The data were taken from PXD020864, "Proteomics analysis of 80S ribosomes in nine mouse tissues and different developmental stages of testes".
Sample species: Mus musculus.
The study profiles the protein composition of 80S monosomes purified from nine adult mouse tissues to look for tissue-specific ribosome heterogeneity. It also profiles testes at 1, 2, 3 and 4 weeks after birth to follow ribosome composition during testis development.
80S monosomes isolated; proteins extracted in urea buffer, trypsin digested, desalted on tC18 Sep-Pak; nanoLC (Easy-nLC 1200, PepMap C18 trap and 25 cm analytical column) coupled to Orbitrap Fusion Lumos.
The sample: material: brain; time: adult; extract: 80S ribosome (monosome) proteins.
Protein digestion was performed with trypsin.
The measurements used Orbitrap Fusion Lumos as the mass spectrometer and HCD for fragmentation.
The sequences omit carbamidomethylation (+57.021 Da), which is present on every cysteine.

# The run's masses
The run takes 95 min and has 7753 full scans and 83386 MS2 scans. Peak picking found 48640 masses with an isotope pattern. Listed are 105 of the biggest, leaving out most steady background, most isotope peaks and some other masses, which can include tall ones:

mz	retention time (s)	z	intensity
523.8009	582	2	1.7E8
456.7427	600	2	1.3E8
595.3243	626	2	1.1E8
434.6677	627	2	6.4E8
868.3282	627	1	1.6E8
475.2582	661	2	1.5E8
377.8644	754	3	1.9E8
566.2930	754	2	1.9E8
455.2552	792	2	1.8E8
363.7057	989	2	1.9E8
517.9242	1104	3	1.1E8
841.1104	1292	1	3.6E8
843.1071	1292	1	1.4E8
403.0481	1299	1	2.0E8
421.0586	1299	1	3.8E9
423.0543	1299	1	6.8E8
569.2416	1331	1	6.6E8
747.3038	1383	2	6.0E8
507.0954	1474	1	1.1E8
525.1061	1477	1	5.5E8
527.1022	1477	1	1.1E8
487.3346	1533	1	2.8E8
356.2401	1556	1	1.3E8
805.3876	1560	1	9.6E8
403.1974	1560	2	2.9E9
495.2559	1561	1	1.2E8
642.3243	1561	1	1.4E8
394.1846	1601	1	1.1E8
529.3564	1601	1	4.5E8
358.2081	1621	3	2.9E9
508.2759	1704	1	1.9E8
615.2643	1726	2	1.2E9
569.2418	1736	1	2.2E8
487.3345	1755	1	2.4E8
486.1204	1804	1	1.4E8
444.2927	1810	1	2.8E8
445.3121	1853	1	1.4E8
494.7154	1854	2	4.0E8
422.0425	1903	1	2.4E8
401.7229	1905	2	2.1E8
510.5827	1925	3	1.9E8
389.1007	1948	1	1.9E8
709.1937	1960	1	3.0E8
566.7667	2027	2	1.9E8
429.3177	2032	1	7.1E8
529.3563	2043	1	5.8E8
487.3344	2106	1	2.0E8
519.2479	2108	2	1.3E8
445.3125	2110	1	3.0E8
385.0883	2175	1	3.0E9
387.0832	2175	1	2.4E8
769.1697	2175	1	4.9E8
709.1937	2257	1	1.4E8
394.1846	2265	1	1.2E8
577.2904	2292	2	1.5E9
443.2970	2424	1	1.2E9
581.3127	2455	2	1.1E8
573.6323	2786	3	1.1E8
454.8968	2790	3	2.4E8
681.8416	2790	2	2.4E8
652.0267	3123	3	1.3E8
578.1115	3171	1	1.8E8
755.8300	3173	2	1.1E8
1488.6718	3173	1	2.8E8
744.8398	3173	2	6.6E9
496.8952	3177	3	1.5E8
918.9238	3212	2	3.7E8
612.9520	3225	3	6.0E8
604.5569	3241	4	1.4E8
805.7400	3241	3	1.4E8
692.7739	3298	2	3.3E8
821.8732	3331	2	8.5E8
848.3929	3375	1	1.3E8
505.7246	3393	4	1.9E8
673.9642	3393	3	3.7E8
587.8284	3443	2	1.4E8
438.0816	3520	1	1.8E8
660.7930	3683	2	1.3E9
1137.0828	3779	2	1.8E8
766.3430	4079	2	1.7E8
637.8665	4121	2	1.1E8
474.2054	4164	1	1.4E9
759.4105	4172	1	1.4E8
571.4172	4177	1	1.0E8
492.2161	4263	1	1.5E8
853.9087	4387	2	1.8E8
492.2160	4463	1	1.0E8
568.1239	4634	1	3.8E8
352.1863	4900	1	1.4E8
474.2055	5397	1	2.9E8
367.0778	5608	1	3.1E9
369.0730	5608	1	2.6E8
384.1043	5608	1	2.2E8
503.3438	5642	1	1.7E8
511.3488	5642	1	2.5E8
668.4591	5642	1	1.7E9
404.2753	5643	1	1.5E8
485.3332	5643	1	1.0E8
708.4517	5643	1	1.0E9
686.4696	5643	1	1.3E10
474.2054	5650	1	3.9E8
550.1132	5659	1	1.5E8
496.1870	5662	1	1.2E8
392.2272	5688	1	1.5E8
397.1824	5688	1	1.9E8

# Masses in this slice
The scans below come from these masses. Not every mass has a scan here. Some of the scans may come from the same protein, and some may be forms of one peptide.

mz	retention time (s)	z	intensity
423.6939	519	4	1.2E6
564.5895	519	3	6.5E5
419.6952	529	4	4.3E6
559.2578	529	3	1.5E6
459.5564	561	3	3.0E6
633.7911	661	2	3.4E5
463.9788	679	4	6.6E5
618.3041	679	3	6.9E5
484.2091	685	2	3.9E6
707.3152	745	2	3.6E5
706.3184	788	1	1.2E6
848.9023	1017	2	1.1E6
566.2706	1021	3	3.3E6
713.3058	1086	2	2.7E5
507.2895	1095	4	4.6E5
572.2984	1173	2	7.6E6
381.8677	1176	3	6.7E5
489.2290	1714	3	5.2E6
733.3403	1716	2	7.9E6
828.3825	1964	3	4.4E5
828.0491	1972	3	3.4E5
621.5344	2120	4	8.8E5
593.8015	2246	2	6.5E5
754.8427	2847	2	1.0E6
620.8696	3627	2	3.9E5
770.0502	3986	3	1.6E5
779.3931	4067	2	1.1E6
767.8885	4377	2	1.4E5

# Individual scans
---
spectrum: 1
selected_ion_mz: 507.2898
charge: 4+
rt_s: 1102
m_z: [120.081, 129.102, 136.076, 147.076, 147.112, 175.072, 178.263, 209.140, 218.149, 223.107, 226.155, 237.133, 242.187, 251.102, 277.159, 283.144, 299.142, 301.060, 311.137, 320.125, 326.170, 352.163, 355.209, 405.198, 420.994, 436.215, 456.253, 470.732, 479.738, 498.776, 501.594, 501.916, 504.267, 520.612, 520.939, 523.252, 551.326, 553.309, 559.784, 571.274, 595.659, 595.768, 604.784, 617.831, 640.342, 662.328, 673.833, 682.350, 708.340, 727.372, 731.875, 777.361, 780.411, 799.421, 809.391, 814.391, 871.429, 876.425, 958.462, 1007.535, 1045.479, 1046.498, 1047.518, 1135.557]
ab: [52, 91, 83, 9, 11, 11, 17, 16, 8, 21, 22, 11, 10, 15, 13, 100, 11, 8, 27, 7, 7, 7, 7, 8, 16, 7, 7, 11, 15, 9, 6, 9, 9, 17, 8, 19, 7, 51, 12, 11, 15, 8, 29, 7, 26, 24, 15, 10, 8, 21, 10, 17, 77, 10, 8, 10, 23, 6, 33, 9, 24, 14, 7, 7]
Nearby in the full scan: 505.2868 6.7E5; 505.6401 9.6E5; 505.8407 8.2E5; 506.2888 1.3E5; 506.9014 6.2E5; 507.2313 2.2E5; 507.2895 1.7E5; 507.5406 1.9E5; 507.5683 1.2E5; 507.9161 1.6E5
First choice: IKPKPVEVQVVTHHMQR (almost certain)
Peak assignments: 780.41 is y13++; 520.61 is y13+++; 673.83 is y11-NH3++; 595.66 is y15+++; 559.78 is y9-NH3++; 571.27 is y4; 242.19 is b2; 731.88 is y12++; 682.35 is y11++; 1007.54 is y8; 504.27 is y8++; 809.39 is y6; 708.34 is y5; 405.20 is y6++; 617.83 is y10++
Probably mixed in: FYYSSGSSSPTHAK, 3+, precursor 506.90. Ions: 147.11 is y1; 218.15 is y2; 355.21 is y3; 553.31 is y5; 640.34 is y6; 727.37 is y7; 871.43 is y9; 958.46 is y10

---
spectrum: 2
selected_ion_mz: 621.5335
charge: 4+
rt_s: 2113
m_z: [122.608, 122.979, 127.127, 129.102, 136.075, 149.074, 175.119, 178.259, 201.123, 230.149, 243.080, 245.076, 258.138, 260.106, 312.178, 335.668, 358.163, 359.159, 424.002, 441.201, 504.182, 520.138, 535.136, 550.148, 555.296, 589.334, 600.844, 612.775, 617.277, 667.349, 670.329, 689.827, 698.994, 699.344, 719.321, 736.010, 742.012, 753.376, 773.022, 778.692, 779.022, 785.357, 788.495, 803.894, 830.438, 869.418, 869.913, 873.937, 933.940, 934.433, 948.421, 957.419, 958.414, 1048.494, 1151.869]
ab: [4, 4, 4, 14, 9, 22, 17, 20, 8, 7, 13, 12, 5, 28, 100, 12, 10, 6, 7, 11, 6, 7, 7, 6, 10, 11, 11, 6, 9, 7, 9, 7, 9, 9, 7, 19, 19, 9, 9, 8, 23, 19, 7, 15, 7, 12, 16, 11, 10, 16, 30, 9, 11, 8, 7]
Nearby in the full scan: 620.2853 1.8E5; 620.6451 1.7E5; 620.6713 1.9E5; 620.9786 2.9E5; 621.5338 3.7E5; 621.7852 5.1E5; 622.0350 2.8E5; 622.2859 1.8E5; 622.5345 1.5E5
First choice: MQEDIEMTKTQSIYDDKN(deam)HR (almost certain)
Peak assignments: 312.18 is y2; 948.42 is y7; 260.11 is b2; 785.36 is y6; 742.01 is y18+++; 175.12 is y1; 869.91 is y14++ iso1; 934.43 is y15++ iso1; 803.89 is y13++; 243.08 is b2-NH3; 869.42 is y14++; 245.08 is internal-ED; 335.67 is y5++; 358.16 is internal-EDI; 933.94 is y15++; 555.30 is y4; 698.99 is y17+++; 670.33 is y5; 617.28 is precursor-NH3++++; 136.08 is imm(Y); 753.38 is y12++; 201.12 is internal-SI; 230.15 is internal-TK; 504.18 is b4; 359.16 is internal-DDK

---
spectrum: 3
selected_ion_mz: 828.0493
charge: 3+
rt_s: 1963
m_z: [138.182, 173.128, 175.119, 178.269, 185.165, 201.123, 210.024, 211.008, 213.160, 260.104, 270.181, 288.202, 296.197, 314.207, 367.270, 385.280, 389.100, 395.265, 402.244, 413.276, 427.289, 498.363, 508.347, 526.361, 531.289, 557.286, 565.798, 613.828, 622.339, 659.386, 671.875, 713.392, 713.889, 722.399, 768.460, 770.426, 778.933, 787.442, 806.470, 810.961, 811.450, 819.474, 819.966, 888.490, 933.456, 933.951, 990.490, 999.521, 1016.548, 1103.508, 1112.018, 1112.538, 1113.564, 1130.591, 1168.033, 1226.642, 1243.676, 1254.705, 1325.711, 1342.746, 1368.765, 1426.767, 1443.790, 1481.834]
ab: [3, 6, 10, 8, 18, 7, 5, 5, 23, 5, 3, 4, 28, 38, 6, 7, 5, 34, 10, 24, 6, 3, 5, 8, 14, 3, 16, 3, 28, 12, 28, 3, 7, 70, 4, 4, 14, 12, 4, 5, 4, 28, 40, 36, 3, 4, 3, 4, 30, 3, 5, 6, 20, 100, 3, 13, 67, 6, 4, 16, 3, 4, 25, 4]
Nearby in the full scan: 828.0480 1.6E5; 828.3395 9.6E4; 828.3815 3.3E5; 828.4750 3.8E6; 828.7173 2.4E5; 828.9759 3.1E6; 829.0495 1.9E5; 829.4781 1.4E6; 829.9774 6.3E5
Relative to scan 2, the neutral mass is about 0.98 Da lighter. The peaks in common include scan 2's b2 and y1. Shifted by that mass, divided by the ion's charge: that scan's y15++ to 933.46.
First choice: MQEDIEMTKTQSIYDDKNHR (about even)
Peak assignments: 175.12 is y1; 260.10 is b2; 1112.02 is y18++; 933.95 is y15++ iso1; 1103.51 is y18-NH3++; 933.46 is y15++

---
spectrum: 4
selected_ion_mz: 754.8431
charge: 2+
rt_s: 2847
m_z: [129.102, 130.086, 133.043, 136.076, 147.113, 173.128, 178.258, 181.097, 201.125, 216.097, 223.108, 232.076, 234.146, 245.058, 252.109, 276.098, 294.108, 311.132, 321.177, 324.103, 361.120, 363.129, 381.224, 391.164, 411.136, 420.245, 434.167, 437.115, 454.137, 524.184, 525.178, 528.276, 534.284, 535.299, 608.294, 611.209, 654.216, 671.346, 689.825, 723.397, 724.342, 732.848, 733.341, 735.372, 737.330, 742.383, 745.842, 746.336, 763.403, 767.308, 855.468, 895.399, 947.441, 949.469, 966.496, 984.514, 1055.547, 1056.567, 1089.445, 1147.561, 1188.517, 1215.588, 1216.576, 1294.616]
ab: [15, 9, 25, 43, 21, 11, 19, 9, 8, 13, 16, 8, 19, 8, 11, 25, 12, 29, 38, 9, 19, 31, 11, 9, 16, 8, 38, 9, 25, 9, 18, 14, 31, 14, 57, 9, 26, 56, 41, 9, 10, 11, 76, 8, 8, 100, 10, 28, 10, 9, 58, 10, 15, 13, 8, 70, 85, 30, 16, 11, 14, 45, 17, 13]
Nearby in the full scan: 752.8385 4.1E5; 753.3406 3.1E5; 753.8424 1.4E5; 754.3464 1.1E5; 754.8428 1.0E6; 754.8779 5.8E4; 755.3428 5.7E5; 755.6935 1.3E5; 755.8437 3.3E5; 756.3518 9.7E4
First choice: (carb)-SYCAEIAHNVSSK (highly likely)
Peak assignments: 742.38 is y7; 1055.55 is y10; 984.51 is y9; 855.47 is y8; 608.29 is y11++; 671.35 is y6; 1215.59 is y11; 136.08 is imm(Y); 689.83 is y12++; 321.18 is y3; 534.28 is y5; 746.34 is precursor-NH3++; 654.22 is b5; 133.04 is imm(C(cam)); 276.10 is b2-H2O; 454.14 is b3; 147.11 is y1; 234.15 is y2; 361.12 is internal-CAE; 525.18 is b4; 1089.45 is b9; 129.10 is y1-H2O; 528.28 is y10++; 1188.52 is b10; 294.11 is b2; 252.11 is internal-HN; 745.84 is precursor-H2O++; 324.10 is internal-YC; 767.31 is b6; 130.09 is y1-NH3; 524.18 is internal-YCAE; 232.08 is internal-CA; 966.50 is y9-H2O; 420.25 is y4

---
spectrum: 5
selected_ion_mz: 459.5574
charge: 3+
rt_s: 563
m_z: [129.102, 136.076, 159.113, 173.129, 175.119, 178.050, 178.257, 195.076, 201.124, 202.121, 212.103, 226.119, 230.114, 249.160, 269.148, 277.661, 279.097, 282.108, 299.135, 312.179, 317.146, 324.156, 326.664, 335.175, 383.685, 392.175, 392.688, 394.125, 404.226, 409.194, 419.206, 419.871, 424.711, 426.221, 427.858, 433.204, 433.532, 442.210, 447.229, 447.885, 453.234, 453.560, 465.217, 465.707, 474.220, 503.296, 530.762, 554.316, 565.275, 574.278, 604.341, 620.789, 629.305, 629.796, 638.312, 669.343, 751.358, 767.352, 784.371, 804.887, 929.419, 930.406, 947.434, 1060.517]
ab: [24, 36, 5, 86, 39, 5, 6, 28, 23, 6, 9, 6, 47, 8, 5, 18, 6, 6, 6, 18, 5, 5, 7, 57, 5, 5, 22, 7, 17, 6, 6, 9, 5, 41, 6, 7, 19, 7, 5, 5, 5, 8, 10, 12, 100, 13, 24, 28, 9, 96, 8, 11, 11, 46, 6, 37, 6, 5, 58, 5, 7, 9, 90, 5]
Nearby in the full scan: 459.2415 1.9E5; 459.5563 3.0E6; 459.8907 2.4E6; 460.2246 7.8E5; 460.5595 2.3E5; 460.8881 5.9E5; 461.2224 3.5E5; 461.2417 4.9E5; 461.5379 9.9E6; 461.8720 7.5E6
First choice: TQSIYDDKNHR (almost certain)
Peak assignments: 474.22 is y7++; 574.28 is y9++; 947.43 is y7; 173.13 is internal-SI-CO; 784.37 is y6; 335.18 is y5++; 230.11 is b2; 629.80 is y10-NH3++; 426.22 is y3; 175.12 is y1; 669.34 is y5; 136.08 is imm(Y); 554.32 is y4; 530.76 is y8++; 201.12 is internal-SI; 392.69 is y6++; 312.18 is y2; 277.66 is y4++; 465.71 is y7-NH3++; 629.31 is y10-H2O++; 465.22 is y7-H2O++; 930.41 is y7-NH3; 212.10 is b2-H2O; 565.28 is y9-H2O++; 394.13 is internal-YDD; 929.42 is y7-H2O; 326.66 is y5-NH3++; 299.14 is b3-H2O; 279.10 is internal-YD; 638.31 is y10++; 409.19 is y3-NH3; 202.12 is a2; 317.15 is b3; 269.15 is y4-NH3++; 383.69 is y6-H2O++; 1060.52 is y8

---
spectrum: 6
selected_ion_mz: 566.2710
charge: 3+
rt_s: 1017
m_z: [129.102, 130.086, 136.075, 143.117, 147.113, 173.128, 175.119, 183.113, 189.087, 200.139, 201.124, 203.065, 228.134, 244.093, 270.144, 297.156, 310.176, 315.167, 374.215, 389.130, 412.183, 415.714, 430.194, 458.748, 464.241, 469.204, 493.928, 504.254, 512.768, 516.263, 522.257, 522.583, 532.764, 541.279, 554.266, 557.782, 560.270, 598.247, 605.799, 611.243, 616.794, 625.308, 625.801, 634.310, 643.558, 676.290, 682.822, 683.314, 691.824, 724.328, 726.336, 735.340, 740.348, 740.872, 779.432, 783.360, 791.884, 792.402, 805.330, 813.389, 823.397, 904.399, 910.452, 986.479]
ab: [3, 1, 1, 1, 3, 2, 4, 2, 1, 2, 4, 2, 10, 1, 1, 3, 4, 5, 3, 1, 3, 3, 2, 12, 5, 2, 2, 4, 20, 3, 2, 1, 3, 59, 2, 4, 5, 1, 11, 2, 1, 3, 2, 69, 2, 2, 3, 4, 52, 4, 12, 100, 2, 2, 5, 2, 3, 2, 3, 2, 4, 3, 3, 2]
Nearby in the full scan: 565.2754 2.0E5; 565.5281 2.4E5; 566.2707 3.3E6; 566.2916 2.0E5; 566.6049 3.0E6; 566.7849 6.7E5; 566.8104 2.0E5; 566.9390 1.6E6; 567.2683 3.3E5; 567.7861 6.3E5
First choice: GGLSDGEGPPGGRGEAQR (almost certain)
Peak assignments: 735.34 is y15++; 634.31 is y13++; 541.28 is y11++; 691.82 is y14++; 512.77 is y10++; 726.34 is y15-H2O++; 605.80 is y12++; 228.13 is b3; 315.17 is b4; 464.24 is y9++; 201.12 is internal-LS; 504.25 is y10-NH3++; 683.31 is y14-NH3++; 175.12 is y1; 374.22 is y3; 910.45 is y9-NH3; 682.82 is y14-H2O++; 791.88 is y16++; 532.76 is y11-NH3++; 412.18 is b5-H2O; 625.31 is y13-H2O++; 415.71 is y8++; 297.16 is b4-H2O; 183.11 is internal-LS-H2O; 625.80 is y13-NH3++; 554.27 is internal-PGGRGE; 203.07 is internal-SD; 173.13 is internal-LS-CO; 813.39 is y8-NH3; 430.19 is b5; 200.14 is a3; 469.20 is b6-H2O; 389.13 is internal-SDGE; 598.25 is b7-H2O; 244.09 is internal-GEG

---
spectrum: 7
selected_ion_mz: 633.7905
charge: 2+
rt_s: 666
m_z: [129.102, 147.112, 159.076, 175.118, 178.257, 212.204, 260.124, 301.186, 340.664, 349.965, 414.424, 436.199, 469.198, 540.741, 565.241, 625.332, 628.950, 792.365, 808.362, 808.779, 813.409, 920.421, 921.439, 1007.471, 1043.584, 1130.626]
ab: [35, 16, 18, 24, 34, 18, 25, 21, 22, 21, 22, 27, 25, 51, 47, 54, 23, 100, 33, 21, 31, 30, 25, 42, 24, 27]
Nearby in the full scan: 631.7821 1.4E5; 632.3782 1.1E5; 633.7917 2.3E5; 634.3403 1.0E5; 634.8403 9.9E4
First choice: SATSQGAVETCR (almost certain)
Peak assignments: 792.37 is y7; 565.24 is y4; 1007.47 is y9; 920.42 is y8; 436.20 is y3; 260.12 is b3; 175.12 is y1; 159.08 is b2

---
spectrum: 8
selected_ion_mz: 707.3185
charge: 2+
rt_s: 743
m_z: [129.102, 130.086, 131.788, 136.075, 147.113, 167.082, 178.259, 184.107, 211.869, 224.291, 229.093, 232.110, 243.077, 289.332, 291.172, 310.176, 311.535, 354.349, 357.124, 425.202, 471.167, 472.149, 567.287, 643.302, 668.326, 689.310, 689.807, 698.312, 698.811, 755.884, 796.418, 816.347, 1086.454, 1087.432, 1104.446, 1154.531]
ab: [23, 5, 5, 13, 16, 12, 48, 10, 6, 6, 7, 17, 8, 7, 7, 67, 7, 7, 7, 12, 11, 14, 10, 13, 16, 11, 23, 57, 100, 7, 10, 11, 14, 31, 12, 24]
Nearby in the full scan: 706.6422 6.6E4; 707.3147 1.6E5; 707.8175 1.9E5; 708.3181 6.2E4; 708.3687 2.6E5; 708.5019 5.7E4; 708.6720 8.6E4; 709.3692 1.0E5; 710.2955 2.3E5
First choice: QMNDEKTAADYK (almost certain)
Peak assignments: 698.81 is precursor-NH3++; 310.18 is y2; 698.31 is precursor-H2O++; 1087.43 is b10-NH3; 1154.53 is y10; 129.10 is y1-H2O; 232.11 is a2; 147.11 is y1; 668.33 is y6; 472.15 is b4-NH3; 1086.45 is b10-H2O; 136.08 is imm(Y); 425.20 is y3; 471.17 is b4-H2O; 796.42 is y7; 243.08 is b2-NH3; 357.12 is b3-NH3; 130.09 is y1-NH3

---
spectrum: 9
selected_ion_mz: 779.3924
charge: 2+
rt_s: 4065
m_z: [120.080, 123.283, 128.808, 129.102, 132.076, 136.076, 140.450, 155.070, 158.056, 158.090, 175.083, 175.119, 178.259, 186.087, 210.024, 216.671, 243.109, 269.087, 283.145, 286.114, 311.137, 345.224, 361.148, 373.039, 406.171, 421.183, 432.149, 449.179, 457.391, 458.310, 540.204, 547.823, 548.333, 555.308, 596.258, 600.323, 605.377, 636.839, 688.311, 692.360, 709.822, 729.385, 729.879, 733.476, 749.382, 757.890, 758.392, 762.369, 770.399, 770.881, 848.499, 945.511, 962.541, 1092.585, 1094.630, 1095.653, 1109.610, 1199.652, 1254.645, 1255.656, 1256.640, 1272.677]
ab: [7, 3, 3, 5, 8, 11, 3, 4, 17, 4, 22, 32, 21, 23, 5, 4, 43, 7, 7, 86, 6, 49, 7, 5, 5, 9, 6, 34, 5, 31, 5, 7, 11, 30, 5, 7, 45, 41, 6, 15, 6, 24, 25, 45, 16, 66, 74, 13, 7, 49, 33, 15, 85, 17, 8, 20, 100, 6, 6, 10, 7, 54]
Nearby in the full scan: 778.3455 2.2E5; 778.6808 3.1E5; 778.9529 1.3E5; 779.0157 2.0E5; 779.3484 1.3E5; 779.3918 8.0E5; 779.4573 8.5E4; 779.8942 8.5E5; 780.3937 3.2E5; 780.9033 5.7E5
First choice: (carb)-GGQYFNDKFIGLR (highly likely)
Peak assignments: 1109.61 is y9; 286.11 is b3; 962.54 is y8; 1272.68 is y10; 345.22 is y3; 770.88 is precursor-NH3++; 733.48 is y6; 605.38 is y5; 636.84 is y10++; 449.18 is b4; 848.50 is y7; 175.12 is y1; 458.31 is y4; 555.31 is y9++; 729.39 is y12++; 186.09 is internal-GQ; 1092.59 is y9-NH3; 158.06 is b2; 945.51 is y8-NH3; 692.36 is y11-NH3++; 136.08 is imm(Y); 1255.66 is y10-NH3; 421.18 is a4; 120.08 is imm(F); 283.15 is internal-YF-CO; 269.09 is b3-NH3; 770.40 is precursor-H2O++; 432.15 is b4-NH3; 311.14 is internal-YF; 1254.65 is y10-H2O; 158.09 is y1-NH3

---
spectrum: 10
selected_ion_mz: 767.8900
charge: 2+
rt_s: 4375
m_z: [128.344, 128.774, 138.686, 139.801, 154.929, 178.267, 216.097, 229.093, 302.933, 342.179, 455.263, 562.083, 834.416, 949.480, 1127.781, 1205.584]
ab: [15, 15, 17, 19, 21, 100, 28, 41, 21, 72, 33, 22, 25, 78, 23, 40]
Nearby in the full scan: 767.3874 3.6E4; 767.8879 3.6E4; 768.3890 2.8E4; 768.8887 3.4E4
First choice: (carb)-GQILMPNIGYGSNK (about even)
Peak assignments: 949.48 is y9; 342.18 is b3; 229.09 is b2; 455.26 is b4; 834.42 is y8-H2O

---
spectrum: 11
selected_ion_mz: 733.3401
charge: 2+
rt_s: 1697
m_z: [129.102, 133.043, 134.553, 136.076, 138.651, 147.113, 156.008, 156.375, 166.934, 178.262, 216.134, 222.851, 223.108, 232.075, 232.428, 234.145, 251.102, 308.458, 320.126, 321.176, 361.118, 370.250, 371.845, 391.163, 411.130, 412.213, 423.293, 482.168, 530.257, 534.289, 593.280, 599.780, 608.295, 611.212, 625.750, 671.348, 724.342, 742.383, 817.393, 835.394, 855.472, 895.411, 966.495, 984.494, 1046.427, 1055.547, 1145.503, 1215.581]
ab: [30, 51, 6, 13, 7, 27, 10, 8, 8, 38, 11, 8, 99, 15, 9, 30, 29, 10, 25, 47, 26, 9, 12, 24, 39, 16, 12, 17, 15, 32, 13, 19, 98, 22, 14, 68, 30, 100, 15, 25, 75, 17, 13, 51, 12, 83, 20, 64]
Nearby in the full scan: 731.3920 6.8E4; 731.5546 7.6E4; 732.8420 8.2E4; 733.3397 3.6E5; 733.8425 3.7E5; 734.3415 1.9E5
Compared with scan 4, the neutral mass is about 43.01 Da lighter. Shared peaks include scan 4's y3, y5, y6, y7, y8, y10, y11 and y11++. Moved by the same mass: that scan's b2 to 251.10, b3 to 411.13, b4 to 482.17, b5 to 611.21, b9 to 1046.43.
First choice: SYCAEIAHNVSSK (almost certain)
Peak assignments: 742.38 is y7; 223.11 is a2; 608.30 is y11++; 1055.55 is y10; 855.47 is y8; 671.35 is y6; 1215.58 is y11; 133.04 is imm(C(cam)); 321.18 is y3; 411.13 is b3; 534.29 is y5; 129.10 is y1-H2O; 724.34 is precursor-H2O++; 234.15 is y2; 251.10 is b2; 147.11 is y1; 361.12 is internal-CAE; 611.21 is b5; 1145.50 is b10; 599.78 is y11-NH3++; 482.17 is b4; 232.08 is internal-CA; 136.08 is imm(Y); 966.50 is y9-H2O; 1046.43 is b9; 216.13 is y2-H2O

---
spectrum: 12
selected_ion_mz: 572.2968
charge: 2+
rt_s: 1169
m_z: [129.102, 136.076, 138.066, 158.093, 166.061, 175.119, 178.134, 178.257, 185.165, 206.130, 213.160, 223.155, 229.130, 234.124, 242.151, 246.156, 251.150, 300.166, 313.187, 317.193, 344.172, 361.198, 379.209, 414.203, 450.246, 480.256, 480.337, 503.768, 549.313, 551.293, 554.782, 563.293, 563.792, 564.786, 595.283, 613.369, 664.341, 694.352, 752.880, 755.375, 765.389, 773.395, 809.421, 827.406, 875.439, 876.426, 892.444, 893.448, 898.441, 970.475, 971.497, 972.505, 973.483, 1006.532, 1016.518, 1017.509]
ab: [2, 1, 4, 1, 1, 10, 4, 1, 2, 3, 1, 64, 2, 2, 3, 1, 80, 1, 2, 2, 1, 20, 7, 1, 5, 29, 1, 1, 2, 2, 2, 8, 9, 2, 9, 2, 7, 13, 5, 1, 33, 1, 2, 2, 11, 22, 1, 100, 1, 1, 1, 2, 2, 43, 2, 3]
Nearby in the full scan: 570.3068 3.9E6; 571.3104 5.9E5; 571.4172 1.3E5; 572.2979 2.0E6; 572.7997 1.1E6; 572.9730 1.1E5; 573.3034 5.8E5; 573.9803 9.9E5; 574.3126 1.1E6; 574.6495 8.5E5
First choice: HLQAVDYAAR (almost certain)
Peak assignments: 893.45 is y8; 251.15 is b2; 223.16 is a2; 1006.53 is y9; 765.39 is y7; 480.26 is y4; 876.43 is y8-NH3; 361.20 is b3-H2O; 694.35 is y6; 875.44 is y8-H2O; 175.12 is y1; 563.79 is precursor-H2O++ iso1; 595.28 is y5; 563.29 is precursor-H2O++; 664.34 is b6; 379.21 is b3; 450.25 is b4; 242.15 is internal-LQ; 549.31 is b5; 317.19 is y3; 229.13 is y2-NH3; 313.19 is internal-LQA; 827.41 is b7; 158.09 is y1-NH3; 898.44 is b8; 300.17 is y3-NH3; 414.20 is b7++; 136.08 is imm(Y); 503.77 is y9++; 246.16 is y2

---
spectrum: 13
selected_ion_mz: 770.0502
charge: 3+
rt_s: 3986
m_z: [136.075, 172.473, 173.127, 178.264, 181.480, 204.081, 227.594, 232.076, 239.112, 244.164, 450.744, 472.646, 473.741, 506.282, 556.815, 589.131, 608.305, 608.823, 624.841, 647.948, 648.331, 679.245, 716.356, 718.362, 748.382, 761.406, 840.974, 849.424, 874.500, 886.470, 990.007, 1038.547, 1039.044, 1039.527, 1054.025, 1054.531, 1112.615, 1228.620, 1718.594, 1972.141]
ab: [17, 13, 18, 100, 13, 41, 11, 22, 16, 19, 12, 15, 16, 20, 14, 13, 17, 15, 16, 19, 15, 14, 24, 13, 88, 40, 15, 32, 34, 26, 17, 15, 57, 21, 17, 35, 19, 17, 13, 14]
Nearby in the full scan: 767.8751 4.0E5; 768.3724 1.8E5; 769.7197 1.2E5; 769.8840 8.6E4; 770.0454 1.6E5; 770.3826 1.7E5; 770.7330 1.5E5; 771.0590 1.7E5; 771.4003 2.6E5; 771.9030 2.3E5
First choice: CAPPFQHLEPMLGLGSAEQPK picked at isotope +1 (more likely than not)
Peak assignments: 1039.04 is y19++ iso1; 204.08 is a2; 886.47 is y9; 716.36 is y7; 232.08 is b2; 244.16 is y2; 990.01 is y18++; 1038.55 is y19++

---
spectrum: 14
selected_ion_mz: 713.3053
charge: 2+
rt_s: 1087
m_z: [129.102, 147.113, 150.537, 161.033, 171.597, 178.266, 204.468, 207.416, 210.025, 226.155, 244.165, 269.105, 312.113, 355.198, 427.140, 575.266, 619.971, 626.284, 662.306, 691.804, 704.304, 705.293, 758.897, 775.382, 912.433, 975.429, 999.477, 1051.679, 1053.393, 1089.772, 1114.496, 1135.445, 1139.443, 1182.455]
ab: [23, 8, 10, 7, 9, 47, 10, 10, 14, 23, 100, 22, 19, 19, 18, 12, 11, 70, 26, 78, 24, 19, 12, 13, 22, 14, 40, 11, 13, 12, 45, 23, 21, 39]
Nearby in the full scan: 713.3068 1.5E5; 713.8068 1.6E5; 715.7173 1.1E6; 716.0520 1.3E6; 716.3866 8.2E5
First choice: (carb)-MHDSHLSSDEPK (highly likely)
Peak assignments: 244.17 is y2; 626.28 is y11++; 1114.50 is y10; 999.48 is y9; 1182.46 is b10; 662.31 is y6; 704.30 is precursor-H2O++; 226.16 is y2-H2O; 129.10 is y1-H2O; 912.43 is y8; 355.20 is y3-H2O; 312.11 is b2; 427.14 is b3; 1053.39 is b9; 775.38 is y7; 575.27 is y5; 147.11 is y1

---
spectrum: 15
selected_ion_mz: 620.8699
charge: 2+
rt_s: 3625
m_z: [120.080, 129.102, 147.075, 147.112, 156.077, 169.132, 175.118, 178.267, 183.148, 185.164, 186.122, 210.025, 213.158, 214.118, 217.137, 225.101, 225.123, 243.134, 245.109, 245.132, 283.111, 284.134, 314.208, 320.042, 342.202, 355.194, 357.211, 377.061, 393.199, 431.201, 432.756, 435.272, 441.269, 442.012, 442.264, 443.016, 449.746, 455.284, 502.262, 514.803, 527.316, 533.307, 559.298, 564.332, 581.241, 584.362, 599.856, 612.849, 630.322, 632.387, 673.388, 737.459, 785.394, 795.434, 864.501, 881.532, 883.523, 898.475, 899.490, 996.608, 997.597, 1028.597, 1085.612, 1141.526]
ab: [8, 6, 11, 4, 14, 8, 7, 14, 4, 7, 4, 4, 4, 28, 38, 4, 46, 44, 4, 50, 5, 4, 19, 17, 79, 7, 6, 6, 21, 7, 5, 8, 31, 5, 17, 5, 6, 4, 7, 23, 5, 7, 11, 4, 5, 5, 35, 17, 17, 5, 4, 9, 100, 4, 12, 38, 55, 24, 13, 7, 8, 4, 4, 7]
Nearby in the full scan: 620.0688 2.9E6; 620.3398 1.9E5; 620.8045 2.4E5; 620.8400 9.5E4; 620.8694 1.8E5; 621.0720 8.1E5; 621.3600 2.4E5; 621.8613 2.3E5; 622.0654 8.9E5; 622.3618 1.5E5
First choice: IMIPLKTSPLQ (more likely than not)
Peak assignments: 883.52 is y8; 245.13 is b2; 243.13 is y2-NH3; 217.14 is a2; 442.26 is y8++; 147.08 is y1; 996.61 is y9; 357.21 is y3; 527.32 is internal-PLKTS; 564.33 is y10++; 673.39 is y6

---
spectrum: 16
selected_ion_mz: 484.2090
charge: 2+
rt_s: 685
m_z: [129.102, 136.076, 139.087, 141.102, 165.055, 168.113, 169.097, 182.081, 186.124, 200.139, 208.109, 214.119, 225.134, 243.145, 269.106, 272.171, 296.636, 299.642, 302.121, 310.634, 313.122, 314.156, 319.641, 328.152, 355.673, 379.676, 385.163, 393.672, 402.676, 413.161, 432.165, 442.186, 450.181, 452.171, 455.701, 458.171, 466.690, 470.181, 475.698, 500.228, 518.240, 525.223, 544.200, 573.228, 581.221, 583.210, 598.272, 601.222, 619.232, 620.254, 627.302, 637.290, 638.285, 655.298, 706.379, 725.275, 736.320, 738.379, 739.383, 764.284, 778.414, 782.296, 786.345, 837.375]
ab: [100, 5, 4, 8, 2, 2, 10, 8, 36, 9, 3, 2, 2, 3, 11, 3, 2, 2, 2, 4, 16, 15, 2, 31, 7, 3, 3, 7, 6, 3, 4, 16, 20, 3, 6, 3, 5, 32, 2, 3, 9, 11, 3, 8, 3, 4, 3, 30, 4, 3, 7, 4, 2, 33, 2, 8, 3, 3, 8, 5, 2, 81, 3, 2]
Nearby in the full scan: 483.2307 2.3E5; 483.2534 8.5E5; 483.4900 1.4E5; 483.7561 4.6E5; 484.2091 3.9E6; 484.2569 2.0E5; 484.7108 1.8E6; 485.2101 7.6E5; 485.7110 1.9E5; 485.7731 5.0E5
First choice: GGSMHMYGK (highly likely)
Peak assignments: 129.10 is y1-H2O; 186.12 is y2-H2O; 470.18 is b5; 601.22 is b6; 442.19 is a5; 573.23 is a6; 455.70 is y8++; 136.08 is imm(Y); 764.28 is b7; 583.21 is b6-H2O; 452.17 is b5-H2O; 475.70 is precursor-NH3++

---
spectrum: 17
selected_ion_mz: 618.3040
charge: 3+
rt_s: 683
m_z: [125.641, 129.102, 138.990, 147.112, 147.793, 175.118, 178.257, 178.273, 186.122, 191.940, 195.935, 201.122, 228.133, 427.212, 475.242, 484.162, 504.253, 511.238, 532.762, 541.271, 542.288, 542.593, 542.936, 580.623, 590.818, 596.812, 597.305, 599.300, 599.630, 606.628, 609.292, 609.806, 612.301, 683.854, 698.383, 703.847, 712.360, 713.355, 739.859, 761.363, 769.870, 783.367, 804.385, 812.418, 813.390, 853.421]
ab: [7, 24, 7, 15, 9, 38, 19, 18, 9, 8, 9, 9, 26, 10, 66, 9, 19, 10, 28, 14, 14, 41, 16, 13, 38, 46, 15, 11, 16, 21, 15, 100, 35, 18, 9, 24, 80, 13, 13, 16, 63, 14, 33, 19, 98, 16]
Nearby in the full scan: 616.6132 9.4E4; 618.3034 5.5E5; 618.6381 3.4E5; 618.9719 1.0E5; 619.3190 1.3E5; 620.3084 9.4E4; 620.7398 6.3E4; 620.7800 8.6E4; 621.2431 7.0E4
Against scan 6, the neutral mass is about 156.10 Da heavier. The peaks in common include that scan's b3 and y1. Moved by the same mass, divided by the ion's charge: scan 6's y9++ to 542.29 (y10++ here), y10++ to 590.82 (y11++ here), y12++ to 683.85 (y13++ here), y13++ to 712.36 (y14++ here), y14++ to 769.87 (y15++ here).
First choice: GGLSDGEGPPGGRGEAQRR (highly likely)
Peak assignments: 813.39 is y16++; 712.36 is y14++; 769.87 is y15++; 542.59 is y16+++; 590.82 is y11++; 175.12 is y1; 612.30 is precursor-H2O+++; 804.39 is y16-H2O++; 228.13 is b3; 703.85 is y14-NH3++; 683.85 is y13++; 599.63 is y18+++ iso1; 761.36 is y15-NH3++; 542.29 is y10++; 599.30 is y18+++; 201.12 is internal-LS

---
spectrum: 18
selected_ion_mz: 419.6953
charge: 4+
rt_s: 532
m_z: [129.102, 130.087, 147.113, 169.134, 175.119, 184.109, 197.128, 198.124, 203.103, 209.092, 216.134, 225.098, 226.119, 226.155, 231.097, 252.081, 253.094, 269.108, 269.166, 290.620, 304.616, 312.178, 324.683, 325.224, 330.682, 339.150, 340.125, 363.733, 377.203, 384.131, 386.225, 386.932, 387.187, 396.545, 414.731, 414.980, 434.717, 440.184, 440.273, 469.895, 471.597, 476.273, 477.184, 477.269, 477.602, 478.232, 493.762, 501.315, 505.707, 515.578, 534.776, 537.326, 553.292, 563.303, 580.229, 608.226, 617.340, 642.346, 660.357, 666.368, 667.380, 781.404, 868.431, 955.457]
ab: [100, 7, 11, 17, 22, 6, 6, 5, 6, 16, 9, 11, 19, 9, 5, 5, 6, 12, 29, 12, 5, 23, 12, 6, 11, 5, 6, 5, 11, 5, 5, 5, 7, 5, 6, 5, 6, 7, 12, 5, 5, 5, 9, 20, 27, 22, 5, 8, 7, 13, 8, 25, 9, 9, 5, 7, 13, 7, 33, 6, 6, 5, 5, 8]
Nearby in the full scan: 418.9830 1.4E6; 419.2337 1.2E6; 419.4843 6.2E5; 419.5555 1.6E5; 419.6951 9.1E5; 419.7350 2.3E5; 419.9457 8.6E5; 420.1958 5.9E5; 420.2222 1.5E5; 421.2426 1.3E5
First choice: MHDSHLSSDEPKHR (almost certain)
Peak assignments: 269.17 is y4++; 537.33 is y4; 312.18 is y2; 478.23 is y8++; 175.12 is y1; 515.58 is y13+++; 440.27 is y3; 269.11 is b2; 324.68 is y5-H2O++; 477.18 is internal-HDSH; 534.78 is y9++; 955.46 is y8; 608.23 is b5; 505.71 is b9++; 666.37 is y5; 340.13 is internal-HDS; 434.72 is y7++; 580.23 is a5; 304.62 is b5++; 469.90 is y12+++; 868.43 is y7; 781.40 is y6; 384.13 is b3
Probably mixed in: DKPVKTESKPSVTEK, 4+, precursor 418.98. Ions: 147.11 is y1; 377.20 is y3; 476.27 is y4; 563.30 is y5; 660.36 is y6

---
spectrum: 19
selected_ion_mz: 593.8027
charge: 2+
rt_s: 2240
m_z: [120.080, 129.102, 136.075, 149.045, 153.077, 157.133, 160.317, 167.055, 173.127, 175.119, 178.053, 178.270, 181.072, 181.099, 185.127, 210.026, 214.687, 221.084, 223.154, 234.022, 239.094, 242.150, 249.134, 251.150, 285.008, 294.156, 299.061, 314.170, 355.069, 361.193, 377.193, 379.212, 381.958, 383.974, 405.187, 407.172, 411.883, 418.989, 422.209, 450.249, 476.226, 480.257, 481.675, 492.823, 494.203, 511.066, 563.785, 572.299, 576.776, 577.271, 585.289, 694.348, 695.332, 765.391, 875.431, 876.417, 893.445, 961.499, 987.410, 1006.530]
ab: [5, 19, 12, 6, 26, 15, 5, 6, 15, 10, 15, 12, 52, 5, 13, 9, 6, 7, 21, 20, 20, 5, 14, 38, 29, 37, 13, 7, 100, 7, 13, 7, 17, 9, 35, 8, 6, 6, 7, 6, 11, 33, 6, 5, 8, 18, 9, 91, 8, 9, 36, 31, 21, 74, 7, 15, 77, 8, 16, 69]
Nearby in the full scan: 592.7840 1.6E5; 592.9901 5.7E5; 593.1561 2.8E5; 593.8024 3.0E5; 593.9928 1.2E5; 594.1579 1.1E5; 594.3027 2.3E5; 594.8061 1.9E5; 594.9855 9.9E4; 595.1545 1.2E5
Against scan 12, the neutral mass is about 43.01 Da heavier. Shared peaks include that scan's y1, y4, y6, y7, y8 and y9. Moved by the same mass: that scan's b2 to 294.16.
First choice: (carb)-HLQAVDYAAR (highly likely)
Peak assignments: 893.45 is y8; 765.39 is y7; 1006.53 is y9; 181.07 is b1; 294.16 is b2; 585.29 is precursor-NH3++; 405.19 is b3-NH3; 480.26 is y4; 694.35 is y6; 153.08 is a1; 876.42 is y8-NH3; 136.08 is imm(Y); 476.23 is b4-NH3; 175.12 is y1; 577.27 is y5-H2O; 875.43 is y8-H2O; 422.21 is b3; 242.15 is internal-LQ

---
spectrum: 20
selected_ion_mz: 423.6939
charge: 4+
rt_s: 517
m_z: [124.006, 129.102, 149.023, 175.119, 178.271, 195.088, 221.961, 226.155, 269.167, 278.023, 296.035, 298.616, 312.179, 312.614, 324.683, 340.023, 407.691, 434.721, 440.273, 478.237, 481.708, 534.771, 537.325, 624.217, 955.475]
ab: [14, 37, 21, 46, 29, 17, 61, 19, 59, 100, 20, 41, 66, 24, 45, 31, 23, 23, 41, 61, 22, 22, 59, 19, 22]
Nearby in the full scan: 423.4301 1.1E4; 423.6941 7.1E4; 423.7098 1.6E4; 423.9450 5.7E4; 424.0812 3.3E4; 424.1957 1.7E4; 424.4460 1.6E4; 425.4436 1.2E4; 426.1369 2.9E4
Compared with scan 18, the neutral mass is about 15.99 Da heavier. Recurring here: that scan's y2, y3, y4, y4++, y7++, y8, y8++ and y9++. Moved by the same mass, divided by the ion's charge: scan 18's b5 to 624.22, b5++ to 312.61.
First choice: M(ox)HDSHLSSDEPKHR (almost certain)
Peak assignments: 312.18 is y2; 478.24 is y8++; 269.17 is y4++; 537.33 is y4; 175.12 is y1; 324.68 is y5-H2O++; 440.27 is y3; 312.61 is b5++; 434.72 is y7++; 955.48 is y8; 534.77 is y9++; 624.22 is b5; 226.16 is internal-PK

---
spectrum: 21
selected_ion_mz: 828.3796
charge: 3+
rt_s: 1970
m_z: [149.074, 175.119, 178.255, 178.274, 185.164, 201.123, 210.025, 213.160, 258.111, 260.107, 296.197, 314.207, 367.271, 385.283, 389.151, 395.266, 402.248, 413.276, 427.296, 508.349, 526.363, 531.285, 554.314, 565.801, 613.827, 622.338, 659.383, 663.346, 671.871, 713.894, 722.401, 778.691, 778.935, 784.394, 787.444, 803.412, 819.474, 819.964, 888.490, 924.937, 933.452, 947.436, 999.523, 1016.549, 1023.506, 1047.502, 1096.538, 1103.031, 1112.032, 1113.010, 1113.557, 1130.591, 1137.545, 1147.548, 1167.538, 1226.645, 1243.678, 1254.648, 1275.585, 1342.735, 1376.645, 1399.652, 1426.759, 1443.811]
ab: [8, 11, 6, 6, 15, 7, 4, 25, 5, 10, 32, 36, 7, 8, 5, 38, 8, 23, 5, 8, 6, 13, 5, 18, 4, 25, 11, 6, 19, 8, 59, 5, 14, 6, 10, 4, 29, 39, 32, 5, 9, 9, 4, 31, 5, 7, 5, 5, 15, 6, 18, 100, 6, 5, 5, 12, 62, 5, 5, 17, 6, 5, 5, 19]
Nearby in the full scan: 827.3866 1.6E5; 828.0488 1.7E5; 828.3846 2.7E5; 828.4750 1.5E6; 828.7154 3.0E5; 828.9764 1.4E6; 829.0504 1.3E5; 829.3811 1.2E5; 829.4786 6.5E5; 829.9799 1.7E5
First choice: MQEDIEMTKTQSIYDDKNHR picked at isotope +1 (highly likely)
Peak assignments: 1112.03 is y18++; 175.12 is y1; 260.11 is b2; 947.44 is y7; 933.45 is y15++; 1047.50 is y17++; 1376.65 is y11; 1167.54 is y19-NH3++; 1147.55 is y9; 554.31 is y4; 924.94 is y15-NH3++; 389.15 is b3; 1103.03 is y18-H2O++; 1275.59 is y10; 803.41 is y13++

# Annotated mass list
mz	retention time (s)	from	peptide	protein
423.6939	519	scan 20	M(ox)HDSHLSSDEPKHR	Slc1a2
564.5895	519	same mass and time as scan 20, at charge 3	M(ox)HDSHLSSDEPKHR	Slc1a2
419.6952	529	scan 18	MHDSHLSSDEPKHR	Slc1a2
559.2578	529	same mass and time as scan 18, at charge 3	MHDSHLSSDEPKHR	Slc1a2
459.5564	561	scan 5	TQSIYDDKNHR	Slc1a2
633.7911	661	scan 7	SATSQGAVETCR	Nacad
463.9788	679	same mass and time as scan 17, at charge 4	GGLSDGEGPPGGRGEAQRR	Sv2a
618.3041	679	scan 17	GGLSDGEGPPGGRGEAQRR	Sv2a
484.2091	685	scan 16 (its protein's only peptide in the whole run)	GGSMHMYGK	Pdha2 (rests on one peptide)
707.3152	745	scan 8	QMNDEKTAADYK	Nedd8
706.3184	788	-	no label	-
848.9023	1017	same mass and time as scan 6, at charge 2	GGLSDGEGPPGGRGEAQR	Sv2a
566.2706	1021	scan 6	GGLSDGEGPPGGRGEAQR	Sv2a
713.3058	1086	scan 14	(carb)-MHDSHLSSDEPK	Slc1a2
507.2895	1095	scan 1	IKPKPVEVQVVTHHMQR	Actr3b
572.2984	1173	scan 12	HLQAVDYAAR	Sv2a
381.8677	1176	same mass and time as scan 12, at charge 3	HLQAVDYAAR	Sv2a
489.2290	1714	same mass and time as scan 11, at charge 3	SYCAEIAHNVSSK	Rpl32
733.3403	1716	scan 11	SYCAEIAHNVSSK	Rpl32
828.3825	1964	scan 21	MQEDIEMTKTQSIYDDKNHR picked at isotope +1	Slc1a2
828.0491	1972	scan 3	MQEDIEMTKTQSIYDDKNHR (uncertain)	Slc1a2, if the peptide is right
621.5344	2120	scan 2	MQEDIEMTKTQSIYDDKN(deam)HR	Slc1a2
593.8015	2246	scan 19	(carb)-HLQAVDYAAR	Sv2a
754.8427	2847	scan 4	(carb)-SYCAEIAHNVSSK	Rpl32
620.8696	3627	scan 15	IMIPLKTSPLQ (uncertain)	Nipsnap2, if the peptide is right
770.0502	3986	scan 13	CAPPFQHLEPMLGLGSAEQPK picked at isotope +1 (uncertain)	Nacad, if the peptide is right
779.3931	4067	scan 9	(carb)-GGQYFNDKFIGLR	Sv2a
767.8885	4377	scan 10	(carb)-GQILMPNIGYGSNK (only a guess)	Rpl32, if the peptide is right

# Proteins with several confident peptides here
- Scans 2, 5, 14, 18, 20 and 21: 4 peptides of Excitatory amino acid transporter 2 (Slc1a2, P43006). These scans cover residues 18-31 and 509-528 of its 572 residues. Scan 3 may belong here too.
- Scans 6, 9, 12, 17 and 19: 4 peptides of Synaptic vesicle glycoprotein 2A (Sv2a, Q9JIS5). These scans cover residues 124-142, 474-483 and 508-520 of its 742 residues.